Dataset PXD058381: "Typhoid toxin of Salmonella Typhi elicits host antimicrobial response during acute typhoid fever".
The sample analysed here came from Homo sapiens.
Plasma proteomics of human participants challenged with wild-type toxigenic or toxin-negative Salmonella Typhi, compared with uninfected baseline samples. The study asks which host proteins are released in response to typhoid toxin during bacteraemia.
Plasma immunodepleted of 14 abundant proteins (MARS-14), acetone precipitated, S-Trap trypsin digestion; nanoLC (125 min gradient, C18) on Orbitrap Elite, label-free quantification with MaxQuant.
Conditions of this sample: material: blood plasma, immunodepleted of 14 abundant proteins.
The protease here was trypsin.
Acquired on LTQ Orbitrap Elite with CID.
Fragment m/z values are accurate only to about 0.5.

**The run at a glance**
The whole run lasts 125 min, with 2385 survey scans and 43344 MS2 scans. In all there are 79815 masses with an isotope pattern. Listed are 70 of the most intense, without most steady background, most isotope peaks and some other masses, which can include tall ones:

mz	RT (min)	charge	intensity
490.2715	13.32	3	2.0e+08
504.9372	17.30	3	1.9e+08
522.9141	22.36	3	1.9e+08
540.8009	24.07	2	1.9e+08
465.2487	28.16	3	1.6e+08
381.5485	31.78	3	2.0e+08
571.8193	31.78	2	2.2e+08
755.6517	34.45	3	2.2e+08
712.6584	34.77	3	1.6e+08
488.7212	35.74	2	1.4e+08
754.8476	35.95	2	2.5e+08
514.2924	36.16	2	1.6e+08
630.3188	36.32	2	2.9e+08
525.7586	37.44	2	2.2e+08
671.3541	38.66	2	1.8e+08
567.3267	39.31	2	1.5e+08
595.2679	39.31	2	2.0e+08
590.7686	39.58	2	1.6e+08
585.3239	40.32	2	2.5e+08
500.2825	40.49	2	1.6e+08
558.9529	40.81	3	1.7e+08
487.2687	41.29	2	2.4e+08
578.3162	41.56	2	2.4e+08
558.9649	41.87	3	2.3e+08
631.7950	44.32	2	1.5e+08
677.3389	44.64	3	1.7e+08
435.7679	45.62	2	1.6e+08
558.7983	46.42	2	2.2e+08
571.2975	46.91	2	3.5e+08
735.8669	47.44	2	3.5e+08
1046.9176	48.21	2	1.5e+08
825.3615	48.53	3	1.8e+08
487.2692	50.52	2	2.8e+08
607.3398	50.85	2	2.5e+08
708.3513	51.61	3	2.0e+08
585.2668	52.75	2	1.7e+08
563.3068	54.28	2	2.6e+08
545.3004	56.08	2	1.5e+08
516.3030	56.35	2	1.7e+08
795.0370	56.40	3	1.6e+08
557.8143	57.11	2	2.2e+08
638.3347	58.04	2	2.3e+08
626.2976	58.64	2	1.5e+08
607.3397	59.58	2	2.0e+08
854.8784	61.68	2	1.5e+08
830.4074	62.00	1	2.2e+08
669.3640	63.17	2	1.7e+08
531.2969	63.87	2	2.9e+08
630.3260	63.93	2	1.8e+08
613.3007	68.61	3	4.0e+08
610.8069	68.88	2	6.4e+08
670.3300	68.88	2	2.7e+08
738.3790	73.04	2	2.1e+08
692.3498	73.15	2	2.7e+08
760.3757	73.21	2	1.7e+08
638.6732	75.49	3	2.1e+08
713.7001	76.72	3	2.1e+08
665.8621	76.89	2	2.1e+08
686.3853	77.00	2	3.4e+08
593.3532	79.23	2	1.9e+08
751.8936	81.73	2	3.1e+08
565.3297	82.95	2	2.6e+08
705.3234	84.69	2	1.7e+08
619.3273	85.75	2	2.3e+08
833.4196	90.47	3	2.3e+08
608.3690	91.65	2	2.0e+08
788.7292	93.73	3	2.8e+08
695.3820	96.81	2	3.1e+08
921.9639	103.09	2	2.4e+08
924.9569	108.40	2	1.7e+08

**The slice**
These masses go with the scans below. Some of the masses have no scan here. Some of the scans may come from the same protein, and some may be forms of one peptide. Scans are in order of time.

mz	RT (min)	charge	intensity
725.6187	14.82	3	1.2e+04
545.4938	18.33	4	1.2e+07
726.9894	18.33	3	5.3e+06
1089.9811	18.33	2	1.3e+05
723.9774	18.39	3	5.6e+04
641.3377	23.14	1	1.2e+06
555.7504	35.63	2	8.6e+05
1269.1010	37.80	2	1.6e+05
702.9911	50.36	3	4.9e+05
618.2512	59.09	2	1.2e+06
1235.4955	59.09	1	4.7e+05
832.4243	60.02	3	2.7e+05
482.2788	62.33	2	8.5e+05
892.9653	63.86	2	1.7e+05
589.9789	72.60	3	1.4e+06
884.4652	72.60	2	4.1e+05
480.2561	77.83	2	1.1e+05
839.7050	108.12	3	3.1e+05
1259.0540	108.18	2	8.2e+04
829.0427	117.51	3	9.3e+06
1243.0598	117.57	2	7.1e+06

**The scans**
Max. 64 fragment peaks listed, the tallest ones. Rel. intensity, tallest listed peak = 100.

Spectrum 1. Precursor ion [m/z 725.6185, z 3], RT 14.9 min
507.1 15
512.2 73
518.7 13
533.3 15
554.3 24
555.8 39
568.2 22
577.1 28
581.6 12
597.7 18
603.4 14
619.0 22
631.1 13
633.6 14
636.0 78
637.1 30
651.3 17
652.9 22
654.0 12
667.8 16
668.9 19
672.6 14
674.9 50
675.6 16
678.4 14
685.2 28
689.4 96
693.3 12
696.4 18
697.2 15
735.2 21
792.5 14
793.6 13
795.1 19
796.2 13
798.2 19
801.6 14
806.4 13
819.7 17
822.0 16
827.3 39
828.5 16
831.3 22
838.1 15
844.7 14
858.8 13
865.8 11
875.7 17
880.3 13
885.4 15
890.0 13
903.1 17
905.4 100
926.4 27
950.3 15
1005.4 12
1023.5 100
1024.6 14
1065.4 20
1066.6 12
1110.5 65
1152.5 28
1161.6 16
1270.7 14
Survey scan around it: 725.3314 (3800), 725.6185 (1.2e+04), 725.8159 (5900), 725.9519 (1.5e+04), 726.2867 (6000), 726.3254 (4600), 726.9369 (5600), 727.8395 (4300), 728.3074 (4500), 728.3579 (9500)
Likeliest peptide: C(+57.02)GC(+57.02)KNDAVC(+57.02)SPVDGSC(+57.02)TC(+57.02)K
Confidence: probable
Matched peaks: 568.2 -> y4+; 827.3 -> y7+; 926.4 -> y8+; 1023.5 -> y9+; 512.2 -> y9++; 1110.5 -> y10+; 555.8 -> y10++; 636.0 -> y11++; 685.2 -> y12++; 735.2 -> b6+; 806.4 -> b7+; 905.4 -> b8+; 1065.4 -> b9+; 533.3 -> b9++; 1152.5 -> b10+; 674.9 -> b12++; 828.5 -> y7+ iso1; 1024.6 -> y9+ iso1; 1066.6 -> b9+ iso1

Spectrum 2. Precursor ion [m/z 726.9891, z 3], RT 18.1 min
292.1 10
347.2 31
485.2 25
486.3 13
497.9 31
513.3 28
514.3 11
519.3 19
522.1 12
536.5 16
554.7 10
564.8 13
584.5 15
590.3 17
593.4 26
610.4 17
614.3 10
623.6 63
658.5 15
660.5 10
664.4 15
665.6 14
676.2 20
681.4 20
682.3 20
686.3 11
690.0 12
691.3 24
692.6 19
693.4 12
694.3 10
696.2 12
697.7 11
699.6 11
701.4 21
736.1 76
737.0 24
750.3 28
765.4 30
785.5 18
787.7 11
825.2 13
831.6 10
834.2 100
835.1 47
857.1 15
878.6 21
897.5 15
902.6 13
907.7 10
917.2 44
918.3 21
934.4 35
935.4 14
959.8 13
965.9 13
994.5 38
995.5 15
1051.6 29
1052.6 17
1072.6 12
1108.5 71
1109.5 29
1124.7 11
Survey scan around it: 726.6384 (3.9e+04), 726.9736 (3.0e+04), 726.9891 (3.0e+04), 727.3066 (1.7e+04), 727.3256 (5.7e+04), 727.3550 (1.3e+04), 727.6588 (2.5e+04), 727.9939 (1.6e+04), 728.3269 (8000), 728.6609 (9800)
Likeliest peptide: TC(+57.02)NHPVPQHGGPFC(+57.02)AGDATR
Confidence: secure
Matched peaks: 347.2 -> y3+; 519.3 -> y5+; 590.3 -> y6+; 750.3 -> y7+; 897.5 -> y8+; 994.5 -> y9+; 497.9 -> y9++; 1051.6 -> y10+; 1108.5 -> y11+; 623.6 -> y12++; 736.1 -> y14++; 785.5 -> y15++; 834.2 -> y16++; 902.6 -> y17++; 959.8 -> y18++; 513.3 -> b4+; 610.4 -> b5+; 934.4 -> b8+; 536.5 -> b9++; 564.8 -> b10++; 593.4 -> b11++; 917.2 -> b17++; 691.3 -> b6-H2O+; 681.4 -> a6+; 514.3 -> b4+ iso1; 935.4 -> b8+ iso1; 995.5 -> y9+ iso1; 1052.6 -> y10+ iso1; 1109.5 -> y11+ iso1

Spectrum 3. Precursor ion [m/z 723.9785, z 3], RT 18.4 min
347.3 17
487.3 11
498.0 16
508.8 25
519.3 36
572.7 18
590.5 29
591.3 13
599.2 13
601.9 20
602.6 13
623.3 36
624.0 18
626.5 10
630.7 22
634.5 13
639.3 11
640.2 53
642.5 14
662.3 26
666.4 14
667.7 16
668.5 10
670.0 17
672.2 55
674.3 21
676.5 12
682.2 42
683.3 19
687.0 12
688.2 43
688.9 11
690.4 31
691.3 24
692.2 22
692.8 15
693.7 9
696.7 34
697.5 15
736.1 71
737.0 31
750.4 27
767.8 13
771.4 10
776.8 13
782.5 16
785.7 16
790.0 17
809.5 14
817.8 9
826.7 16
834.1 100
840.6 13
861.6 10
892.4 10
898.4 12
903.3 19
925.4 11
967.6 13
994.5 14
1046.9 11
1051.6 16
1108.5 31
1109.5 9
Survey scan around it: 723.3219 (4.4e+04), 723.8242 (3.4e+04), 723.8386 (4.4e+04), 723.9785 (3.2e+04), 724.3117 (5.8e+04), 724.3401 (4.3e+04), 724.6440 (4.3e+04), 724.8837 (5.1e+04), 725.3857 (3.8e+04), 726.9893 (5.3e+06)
Compared with scan 2, the neutral mass is about 9.03 Da lighter. Recurring here: that scan's y9+, y9++, y10+, y11+, y12++, y14++, y15++ and y16++. Shifted by that mass: scan 2's b8+ to 925.4.
Likeliest peptide: TC(+47.98)NHPVPQHGGPFC(+57.02)AGDATR
Confidence: probable
Matched peaks: 347.3 -> y3+; 519.3 -> y5+; 590.5 -> y6+; 750.4 -> y7+; 994.5 -> y9+; 498.0 -> y9++; 1051.6 -> y10+; 1108.5 -> y11+; 623.3 -> y12++; 736.1 -> y14++; 785.7 -> y15++; 834.1 -> y16++; 640.2 -> y18+++; 690.4 -> y19+++; 925.4 -> b8+; 826.7 -> b15++; 591.3 -> y6+ iso1; 1109.5 -> y11+ iso1

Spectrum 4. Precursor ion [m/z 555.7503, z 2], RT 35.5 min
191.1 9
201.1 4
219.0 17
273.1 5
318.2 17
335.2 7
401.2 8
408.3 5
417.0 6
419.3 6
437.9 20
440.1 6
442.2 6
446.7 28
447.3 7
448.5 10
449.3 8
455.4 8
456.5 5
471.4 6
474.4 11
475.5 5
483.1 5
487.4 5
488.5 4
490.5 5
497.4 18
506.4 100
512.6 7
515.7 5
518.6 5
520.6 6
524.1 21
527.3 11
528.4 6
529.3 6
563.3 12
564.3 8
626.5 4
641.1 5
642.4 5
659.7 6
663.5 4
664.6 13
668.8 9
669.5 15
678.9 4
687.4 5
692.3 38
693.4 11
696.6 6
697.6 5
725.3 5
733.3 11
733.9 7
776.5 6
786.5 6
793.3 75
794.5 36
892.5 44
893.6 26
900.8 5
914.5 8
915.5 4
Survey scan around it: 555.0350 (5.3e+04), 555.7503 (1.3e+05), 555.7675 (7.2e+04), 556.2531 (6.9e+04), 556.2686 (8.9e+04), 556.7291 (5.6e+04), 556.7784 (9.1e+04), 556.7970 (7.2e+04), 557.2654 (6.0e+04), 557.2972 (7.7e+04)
Likeliest peptide: SMVTEDLC(+57.02)R
Confidence: secure
Matched peaks: 335.2 -> y2+; 563.3 -> y4+; 692.3 -> y5+; 793.3 -> y6+; 892.5 -> y7+; 446.7 -> y7++; 219.0 -> b2+; 318.2 -> b3+; 419.3 -> b4+; 437.9 -> y7-H2O++; 201.1 -> b2-H2O+; 401.2 -> b4-H2O+; 191.1 -> a2+; 693.4 -> y5+ iso1; 794.5 -> y6+ iso1; 893.6 -> y7+ iso1

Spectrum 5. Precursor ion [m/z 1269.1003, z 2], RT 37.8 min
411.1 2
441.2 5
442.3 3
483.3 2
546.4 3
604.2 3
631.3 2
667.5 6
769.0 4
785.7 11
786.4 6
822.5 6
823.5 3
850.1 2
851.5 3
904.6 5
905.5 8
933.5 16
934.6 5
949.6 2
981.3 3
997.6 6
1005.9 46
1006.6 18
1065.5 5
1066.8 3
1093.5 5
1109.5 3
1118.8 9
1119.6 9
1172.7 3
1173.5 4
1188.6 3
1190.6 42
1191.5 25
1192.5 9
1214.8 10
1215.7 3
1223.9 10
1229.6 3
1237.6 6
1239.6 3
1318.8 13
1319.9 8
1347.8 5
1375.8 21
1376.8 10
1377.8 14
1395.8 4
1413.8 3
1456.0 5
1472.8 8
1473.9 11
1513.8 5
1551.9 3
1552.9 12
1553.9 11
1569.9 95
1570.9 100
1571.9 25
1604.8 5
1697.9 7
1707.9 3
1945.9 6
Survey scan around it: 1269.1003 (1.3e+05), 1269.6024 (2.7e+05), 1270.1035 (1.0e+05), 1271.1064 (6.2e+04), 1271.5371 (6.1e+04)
Likeliest peptide: C(+39.99)SAPEPSQKPPGKPC(+57.02)PGLAYEQR
Confidence: favoured
Matched peaks: 933.5 -> y8+; 1093.5 -> y9+; 1190.6 -> y10+; 1318.8 -> y11+; 1375.8 -> y12+; 1472.8 -> y13+; 1569.9 -> y14+; 785.7 -> y14++; 1697.9 -> y15+; 1005.9 -> y18++; 1118.8 -> y20++; 1065.5 -> b10+; 1347.8 -> b13+; 1604.8 -> b15+; 1172.7 -> y10-H2O+; 1551.9 -> y14-H2O+; 1552.9 -> y14-NH3+; 822.5 -> b8-H2O+; 934.6 -> y8+ iso1; 1191.5 -> y10+ iso1; 1319.9 -> y11+ iso1; 1376.8 -> y12+ iso1; 1553.9 -> y14-NH3+ iso1; 1570.9 -> y14+ iso1

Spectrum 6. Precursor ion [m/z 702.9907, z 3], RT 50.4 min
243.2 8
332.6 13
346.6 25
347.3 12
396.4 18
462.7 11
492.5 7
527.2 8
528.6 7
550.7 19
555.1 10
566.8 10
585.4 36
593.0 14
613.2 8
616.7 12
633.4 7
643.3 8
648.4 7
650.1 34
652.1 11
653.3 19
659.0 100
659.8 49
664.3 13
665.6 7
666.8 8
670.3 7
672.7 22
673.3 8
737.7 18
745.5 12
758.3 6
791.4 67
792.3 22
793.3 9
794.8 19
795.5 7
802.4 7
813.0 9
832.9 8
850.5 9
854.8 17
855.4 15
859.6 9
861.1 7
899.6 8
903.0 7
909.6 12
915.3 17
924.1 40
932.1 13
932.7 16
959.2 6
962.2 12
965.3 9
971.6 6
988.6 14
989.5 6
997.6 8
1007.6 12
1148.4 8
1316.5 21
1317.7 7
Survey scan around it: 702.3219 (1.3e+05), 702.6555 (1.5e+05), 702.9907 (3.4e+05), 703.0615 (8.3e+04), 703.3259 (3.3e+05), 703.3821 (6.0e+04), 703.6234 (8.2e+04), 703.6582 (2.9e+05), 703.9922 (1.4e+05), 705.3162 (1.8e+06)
Likeliest peptide: (+27.99)-RPC(+57.02)LHVPAC(+57.02)KDPEEEEL
Confidence: uncertain
Matched peaks: 648.4 -> y5+; 745.5 -> y6+; 1148.4 -> y9+; 1316.5 -> y11+; 659.0 -> y11++; 962.2 -> y16++; 555.1 -> b4+; 346.6 -> b5++; 791.4 -> b6+; 396.4 -> b6++; 959.2 -> b8+; 794.8 -> b13++; 859.6 -> b14++; 924.1 -> b15++; 616.7 -> b15+++; 659.8 -> b16+++; 650.1 -> y11-H2O++; 850.5 -> b14-H2O++; 664.3 -> a5+; 988.6 -> b16++ or y8+; 792.3 -> b6+ iso1; 1317.7 -> y11+ iso1

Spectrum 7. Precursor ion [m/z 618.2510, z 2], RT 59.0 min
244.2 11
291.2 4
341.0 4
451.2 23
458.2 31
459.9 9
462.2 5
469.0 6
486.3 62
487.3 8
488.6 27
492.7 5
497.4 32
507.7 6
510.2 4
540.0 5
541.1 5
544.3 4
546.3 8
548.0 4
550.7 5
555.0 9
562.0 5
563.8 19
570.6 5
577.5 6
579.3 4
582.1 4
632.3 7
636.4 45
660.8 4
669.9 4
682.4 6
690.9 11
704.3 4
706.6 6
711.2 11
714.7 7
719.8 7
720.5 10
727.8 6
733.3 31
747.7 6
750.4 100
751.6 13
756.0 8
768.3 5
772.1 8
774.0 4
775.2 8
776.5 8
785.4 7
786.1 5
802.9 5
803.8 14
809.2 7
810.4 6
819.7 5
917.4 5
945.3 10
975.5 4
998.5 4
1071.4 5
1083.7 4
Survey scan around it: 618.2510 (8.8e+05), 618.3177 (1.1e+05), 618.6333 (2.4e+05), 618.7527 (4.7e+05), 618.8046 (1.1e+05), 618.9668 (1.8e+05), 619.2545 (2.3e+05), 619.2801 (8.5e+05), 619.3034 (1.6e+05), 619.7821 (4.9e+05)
Likeliest peptide: C(+39.99)VGWNGQC(+57.02)SGK
Confidence: probable
Matched peaks: 291.2 -> y3+; 451.2 -> y4+; 579.3 -> y5+; 636.4 -> y6+; 750.4 -> y7+; 497.4 -> y9++; 486.3 -> b4+; 785.4 -> b7+; 945.3 -> b8+; 459.9 -> y8-H2O++; 975.5 -> y9-H2O+; 768.3 -> b7-NH3+; 1071.4 -> b10-H2O+; 458.2 -> a4+; 917.4 -> a8+; 487.3 -> b4+ iso1; 751.6 -> y7+ iso1

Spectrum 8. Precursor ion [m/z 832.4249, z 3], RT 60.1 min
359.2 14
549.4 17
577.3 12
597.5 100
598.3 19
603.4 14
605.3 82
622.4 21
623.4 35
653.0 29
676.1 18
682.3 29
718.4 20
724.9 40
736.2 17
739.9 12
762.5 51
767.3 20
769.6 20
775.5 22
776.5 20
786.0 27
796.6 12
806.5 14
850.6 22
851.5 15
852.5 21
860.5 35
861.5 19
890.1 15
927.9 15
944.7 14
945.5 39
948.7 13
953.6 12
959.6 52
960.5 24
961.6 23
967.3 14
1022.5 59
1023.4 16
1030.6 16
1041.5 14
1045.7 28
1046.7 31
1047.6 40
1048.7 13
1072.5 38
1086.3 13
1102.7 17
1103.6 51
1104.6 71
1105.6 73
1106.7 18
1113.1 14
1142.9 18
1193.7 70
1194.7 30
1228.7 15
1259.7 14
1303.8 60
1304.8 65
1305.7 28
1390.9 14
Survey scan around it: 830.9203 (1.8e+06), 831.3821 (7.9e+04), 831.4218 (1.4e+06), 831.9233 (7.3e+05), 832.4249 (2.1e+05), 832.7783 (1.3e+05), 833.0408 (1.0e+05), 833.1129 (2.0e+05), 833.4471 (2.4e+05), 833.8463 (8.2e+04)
Likeliest peptide: no confident match

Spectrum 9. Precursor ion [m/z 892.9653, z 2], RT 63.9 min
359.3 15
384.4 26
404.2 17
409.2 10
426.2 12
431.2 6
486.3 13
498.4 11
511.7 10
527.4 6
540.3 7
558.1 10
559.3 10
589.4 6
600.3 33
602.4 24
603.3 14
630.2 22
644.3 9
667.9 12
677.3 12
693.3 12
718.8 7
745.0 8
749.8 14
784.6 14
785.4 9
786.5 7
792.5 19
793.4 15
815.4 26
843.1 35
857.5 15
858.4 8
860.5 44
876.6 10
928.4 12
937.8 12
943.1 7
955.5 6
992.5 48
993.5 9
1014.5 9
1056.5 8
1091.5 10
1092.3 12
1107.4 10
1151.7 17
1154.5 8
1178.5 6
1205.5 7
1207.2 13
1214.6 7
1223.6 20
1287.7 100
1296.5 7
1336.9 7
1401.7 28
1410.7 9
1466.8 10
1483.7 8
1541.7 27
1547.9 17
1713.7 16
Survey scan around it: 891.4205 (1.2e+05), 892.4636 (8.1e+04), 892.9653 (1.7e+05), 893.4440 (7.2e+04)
Likeliest peptide: VHFLPVVISDNGM(+15.99)PSR isolated at M+1
Confidence: secure
Matched peaks: 359.3 -> y3+; 677.3 -> y6+; 992.5 -> y9+; 1091.5 -> y10+; 1287.7 -> y12+; 644.3 -> y12++; 1547.9 -> y14+; 843.1 -> y15++; 384.4 -> b3+; 693.3 -> b6+; 1107.4 -> b10+; 431.2 -> y8-H2O++; 792.5 -> y7+ or b7+; 993.5 -> y9+ iso1

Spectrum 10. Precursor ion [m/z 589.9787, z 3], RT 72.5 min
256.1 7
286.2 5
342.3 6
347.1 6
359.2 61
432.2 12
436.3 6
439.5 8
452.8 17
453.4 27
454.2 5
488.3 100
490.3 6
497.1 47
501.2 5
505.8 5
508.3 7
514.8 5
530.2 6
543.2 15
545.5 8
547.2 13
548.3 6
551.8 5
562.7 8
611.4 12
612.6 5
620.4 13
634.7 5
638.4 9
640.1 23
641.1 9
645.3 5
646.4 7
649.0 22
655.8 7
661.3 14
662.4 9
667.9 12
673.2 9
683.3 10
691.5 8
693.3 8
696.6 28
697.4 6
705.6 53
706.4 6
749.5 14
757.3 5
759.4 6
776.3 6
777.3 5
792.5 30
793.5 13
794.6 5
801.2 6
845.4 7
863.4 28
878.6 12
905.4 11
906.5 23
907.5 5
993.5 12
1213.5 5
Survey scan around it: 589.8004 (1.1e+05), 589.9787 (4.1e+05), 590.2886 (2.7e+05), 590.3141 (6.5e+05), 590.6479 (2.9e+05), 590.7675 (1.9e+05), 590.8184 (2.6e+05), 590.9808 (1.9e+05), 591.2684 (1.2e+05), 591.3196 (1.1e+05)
Likeliest peptide: VHFLPVVISDNGMPSR
Confidence: secure
Matched peaks: 359.2 -> y3+; 490.3 -> y4+; 547.2 -> y5+; 661.3 -> y6+; 776.3 -> y7+; 863.4 -> y8+; 432.2 -> y8++; 792.5 -> b7+; 905.4 -> b8+; 453.4 -> b8++; 611.4 -> b11++; 640.1 -> b12++; 705.6 -> b13++; 530.2 -> y5-NH3+; 759.4 -> y7-NH3+; 545.5 -> b10-H2O++; 696.6 -> b13-H2O++; 497.1 -> b9++ or b4+; 693.3 -> b6+ or y13++; 548.3 -> y5+ iso1; 793.5 -> b7+ iso1

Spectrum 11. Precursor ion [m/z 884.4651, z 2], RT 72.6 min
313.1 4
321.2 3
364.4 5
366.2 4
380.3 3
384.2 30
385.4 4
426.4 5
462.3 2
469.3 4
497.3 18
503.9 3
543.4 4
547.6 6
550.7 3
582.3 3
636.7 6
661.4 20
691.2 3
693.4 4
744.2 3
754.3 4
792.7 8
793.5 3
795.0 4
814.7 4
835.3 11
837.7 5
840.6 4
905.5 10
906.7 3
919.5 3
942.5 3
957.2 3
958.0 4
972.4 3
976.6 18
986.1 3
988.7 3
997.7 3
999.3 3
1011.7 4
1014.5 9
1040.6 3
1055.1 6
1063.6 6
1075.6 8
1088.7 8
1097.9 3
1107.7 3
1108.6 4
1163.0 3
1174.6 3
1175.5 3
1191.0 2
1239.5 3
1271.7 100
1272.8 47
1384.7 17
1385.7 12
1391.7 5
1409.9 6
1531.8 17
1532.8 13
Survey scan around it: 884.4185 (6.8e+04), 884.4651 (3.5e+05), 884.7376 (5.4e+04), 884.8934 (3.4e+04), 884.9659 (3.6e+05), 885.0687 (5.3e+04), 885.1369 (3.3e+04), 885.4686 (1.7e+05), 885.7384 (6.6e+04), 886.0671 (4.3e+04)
Same neutral mass as scan 10, at another charge and at about the same time. The peaks in common include that scan's b7+, b8+ and y6+.
Likeliest peptide: VHFLPVVISDNGMPSR
Confidence: secure
Matched peaks: 661.4 -> y6+; 976.6 -> y9+; 1075.6 -> y10+; 1174.6 -> y11+; 1271.7 -> y12+; 1384.7 -> y13+; 1531.8 -> y14+; 835.3 -> y15++; 384.2 -> b3+; 497.3 -> b4+; 693.4 -> b6+; 792.7 -> b7+; 905.5 -> b8+; 1107.7 -> b10+; 1409.9 -> b13+; 366.2 -> b3-H2O+; 1391.7 -> b13-H2O+; 469.3 -> a4+; 385.4 -> b3+ iso1; 793.5 -> b7+ iso1; 1272.8 -> y12+ iso1; 1385.7 -> y13+ iso1; 1532.8 -> y14+ iso1

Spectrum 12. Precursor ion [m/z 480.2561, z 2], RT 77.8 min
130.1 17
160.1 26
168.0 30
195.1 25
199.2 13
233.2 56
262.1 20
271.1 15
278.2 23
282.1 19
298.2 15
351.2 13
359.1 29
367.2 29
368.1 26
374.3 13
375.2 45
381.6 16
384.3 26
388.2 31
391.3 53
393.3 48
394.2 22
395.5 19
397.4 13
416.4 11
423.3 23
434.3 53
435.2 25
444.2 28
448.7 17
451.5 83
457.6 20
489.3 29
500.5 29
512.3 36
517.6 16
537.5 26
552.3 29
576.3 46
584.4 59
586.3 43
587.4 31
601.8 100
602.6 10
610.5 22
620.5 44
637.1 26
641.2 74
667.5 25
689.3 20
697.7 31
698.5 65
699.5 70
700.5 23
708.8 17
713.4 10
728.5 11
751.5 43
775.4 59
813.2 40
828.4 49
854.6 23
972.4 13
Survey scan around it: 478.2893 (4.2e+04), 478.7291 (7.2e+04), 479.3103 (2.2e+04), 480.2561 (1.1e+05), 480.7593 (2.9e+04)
Likeliest peptide: (+27.99)-EILNSLDK
Confidence: uncertain
Matched peaks: 262.1 -> y2+; 375.2 -> y3+; 576.3 -> y5+; 689.3 -> y6+; 271.1 -> b2+; 384.3 -> b3+; 698.5 -> b6+; 130.1 -> a1+ or y1-NH3+

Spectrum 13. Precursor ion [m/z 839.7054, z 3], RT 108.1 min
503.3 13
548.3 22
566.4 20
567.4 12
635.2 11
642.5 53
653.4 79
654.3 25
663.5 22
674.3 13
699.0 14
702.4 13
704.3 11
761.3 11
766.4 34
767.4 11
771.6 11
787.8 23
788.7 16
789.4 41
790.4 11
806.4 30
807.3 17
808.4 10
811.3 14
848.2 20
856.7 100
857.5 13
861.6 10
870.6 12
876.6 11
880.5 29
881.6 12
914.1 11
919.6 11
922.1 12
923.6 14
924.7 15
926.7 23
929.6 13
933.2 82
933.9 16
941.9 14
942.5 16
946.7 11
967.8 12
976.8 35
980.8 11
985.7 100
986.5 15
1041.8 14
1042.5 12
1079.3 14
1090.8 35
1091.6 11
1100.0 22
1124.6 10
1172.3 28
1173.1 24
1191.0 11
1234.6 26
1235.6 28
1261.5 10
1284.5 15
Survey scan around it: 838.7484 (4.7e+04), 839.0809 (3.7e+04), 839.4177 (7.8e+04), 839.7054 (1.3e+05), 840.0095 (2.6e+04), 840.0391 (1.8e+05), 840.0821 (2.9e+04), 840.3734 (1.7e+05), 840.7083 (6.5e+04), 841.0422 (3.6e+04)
Likeliest peptide: DGFDISGNPW(+31.99)IC(+57.02)DQNLSDLYR
Confidence: probable
Matched peaks: 566.4 -> y4+; 653.4 -> y5+; 766.4 -> y6+; 880.5 -> y7+; 642.5 -> y10++; 699.0 -> y11++; 856.7 -> y13++; 941.9 -> y15++; 985.7 -> y16++; 1042.5 -> y17++; 806.4 -> b8+; 1234.6 -> b11+; 876.6 -> b15++; 933.2 -> b16++; 976.8 -> b17++; 1090.8 -> b19++; 1172.3 -> b20++; 674.3 -> b7-H2O+; 789.4 -> b8-NH3+; 548.3 -> b5+ or y4-H2O+; 654.3 -> y5+ iso1; 767.4 -> y6+ iso1; 790.4 -> b8-NH3+ iso1; 807.3 -> b8+ iso1; 881.6 -> y7+ iso1

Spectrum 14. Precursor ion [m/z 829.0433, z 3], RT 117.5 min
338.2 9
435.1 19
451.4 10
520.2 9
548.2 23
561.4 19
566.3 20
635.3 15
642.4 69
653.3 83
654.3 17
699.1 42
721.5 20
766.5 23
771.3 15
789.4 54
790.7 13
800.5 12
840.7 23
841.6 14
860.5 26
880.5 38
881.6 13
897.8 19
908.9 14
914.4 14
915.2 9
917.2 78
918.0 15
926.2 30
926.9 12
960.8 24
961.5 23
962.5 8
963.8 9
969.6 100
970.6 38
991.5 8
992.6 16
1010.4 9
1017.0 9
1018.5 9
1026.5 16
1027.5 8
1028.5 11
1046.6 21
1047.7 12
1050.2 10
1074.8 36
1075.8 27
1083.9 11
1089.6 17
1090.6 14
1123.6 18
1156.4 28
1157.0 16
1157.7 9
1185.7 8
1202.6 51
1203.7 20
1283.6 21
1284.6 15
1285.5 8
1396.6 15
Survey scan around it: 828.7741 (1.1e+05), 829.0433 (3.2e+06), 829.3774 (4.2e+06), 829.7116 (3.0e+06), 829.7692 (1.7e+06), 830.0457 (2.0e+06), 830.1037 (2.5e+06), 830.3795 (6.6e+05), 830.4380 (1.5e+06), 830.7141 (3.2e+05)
Compared with scan 13, this peptide measures about 31.99 Da lighter. Shared peaks include that scan's y4+, y5+, y6+, y7+, y10++ and y11++. Shifted by that mass, divided by the ion's charge: that scan's b11+ to 1202.6, b15++ to 860.5, b16++ to 917.2, b19++ to 1074.8, y13++ to 840.7.
Likeliest peptide: DGFDISGNPWIC(+57.02)DQNLSDLYR
Confidence: secure
Matched peaks: 338.2 -> y2+; 451.4 -> y3+; 566.3 -> y4+; 653.3 -> y5+; 766.5 -> y6+; 880.5 -> y7+; 1123.6 -> y9+; 1283.6 -> y10+; 642.4 -> y10++; 1396.6 -> y11+; 699.1 -> y11++; 840.7 -> y13++; 897.8 -> y14++; 926.2 -> y15++; 969.6 -> y16++; 1157.0 -> y19++; 1185.7 -> y20++; 435.1 -> b4+; 548.2 -> b5+; 635.3 -> b6+; 1089.6 -> b10+; 1202.6 -> b11+; 860.5 -> b15++; 917.2 -> b16++; 1074.8 -> b19++; 789.4 -> b8-NH3+; 654.3 -> y5+ iso1; 881.6 -> y7+ iso1; 1090.6 -> b10+ iso1; 1203.7 -> b11+ iso1; 1284.6 -> y10+ iso1

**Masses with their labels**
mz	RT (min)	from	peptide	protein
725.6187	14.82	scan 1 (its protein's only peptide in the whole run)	C(+57.02)GC(+57.02)KNDAVC(+57.02)SPVDGSC(+57.02)TC(+57.02)K	MEGF10 (rests on one peptide)
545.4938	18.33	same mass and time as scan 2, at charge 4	TC(+57.02)NHPVPQHGGPFC(+57.02)AGDATR	CFP
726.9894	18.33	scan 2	TC(+57.02)NHPVPQHGGPFC(+57.02)AGDATR	CFP
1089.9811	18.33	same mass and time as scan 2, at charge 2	TC(+57.02)NHPVPQHGGPFC(+57.02)AGDATR	CFP
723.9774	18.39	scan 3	TC(+47.98)NHPVPQHGGPFC(+57.02)AGDATR	CFP
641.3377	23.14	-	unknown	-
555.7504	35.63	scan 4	SMVTEDLC(+57.02)R	C1QA
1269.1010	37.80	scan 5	C(+39.99)SAPEPSQKPPGKPC(+57.02)PGLAYEQR (uncertain)	CFP, if the peptide is right
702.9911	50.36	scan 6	(+27.99)-RPC(+57.02)LHVPAC(+57.02)KDPEEEEL (uncertain)	CFP, if the peptide is right
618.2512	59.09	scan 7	C(+39.99)VGWNGQC(+57.02)SGK	CFP
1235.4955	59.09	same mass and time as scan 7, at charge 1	C(+39.99)VGWNGQC(+57.02)SGK	CFP
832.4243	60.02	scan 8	unknown	-
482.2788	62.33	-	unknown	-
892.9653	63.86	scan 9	VHFLPVVISDNGM(+15.99)PSR isolated at M+1	CDH5
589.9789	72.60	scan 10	VHFLPVVISDNGMPSR	CDH5
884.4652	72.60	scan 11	VHFLPVVISDNGMPSR	CDH5
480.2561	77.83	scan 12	(+27.99)-EILNSLDK (only a guess)	PZP, if the peptide is right
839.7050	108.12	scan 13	DGFDISGNPW(+31.99)IC(+57.02)DQNLSDLYR	LRG1
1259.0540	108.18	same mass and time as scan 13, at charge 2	DGFDISGNPW(+31.99)IC(+57.02)DQNLSDLYR	LRG1
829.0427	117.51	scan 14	DGFDISGNPWIC(+57.02)DQNLSDLYR	LRG1
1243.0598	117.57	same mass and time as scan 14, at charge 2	DGFDISGNPWIC(+57.02)DQNLSDLYR	LRG1

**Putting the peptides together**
- Scans 2, 3 and 7: 2 peptides of Properdin (CFP, P27918). These scans cover residues 104-114 and 283-302 of its 469 residues. Scans 5 and 6 may belong here too.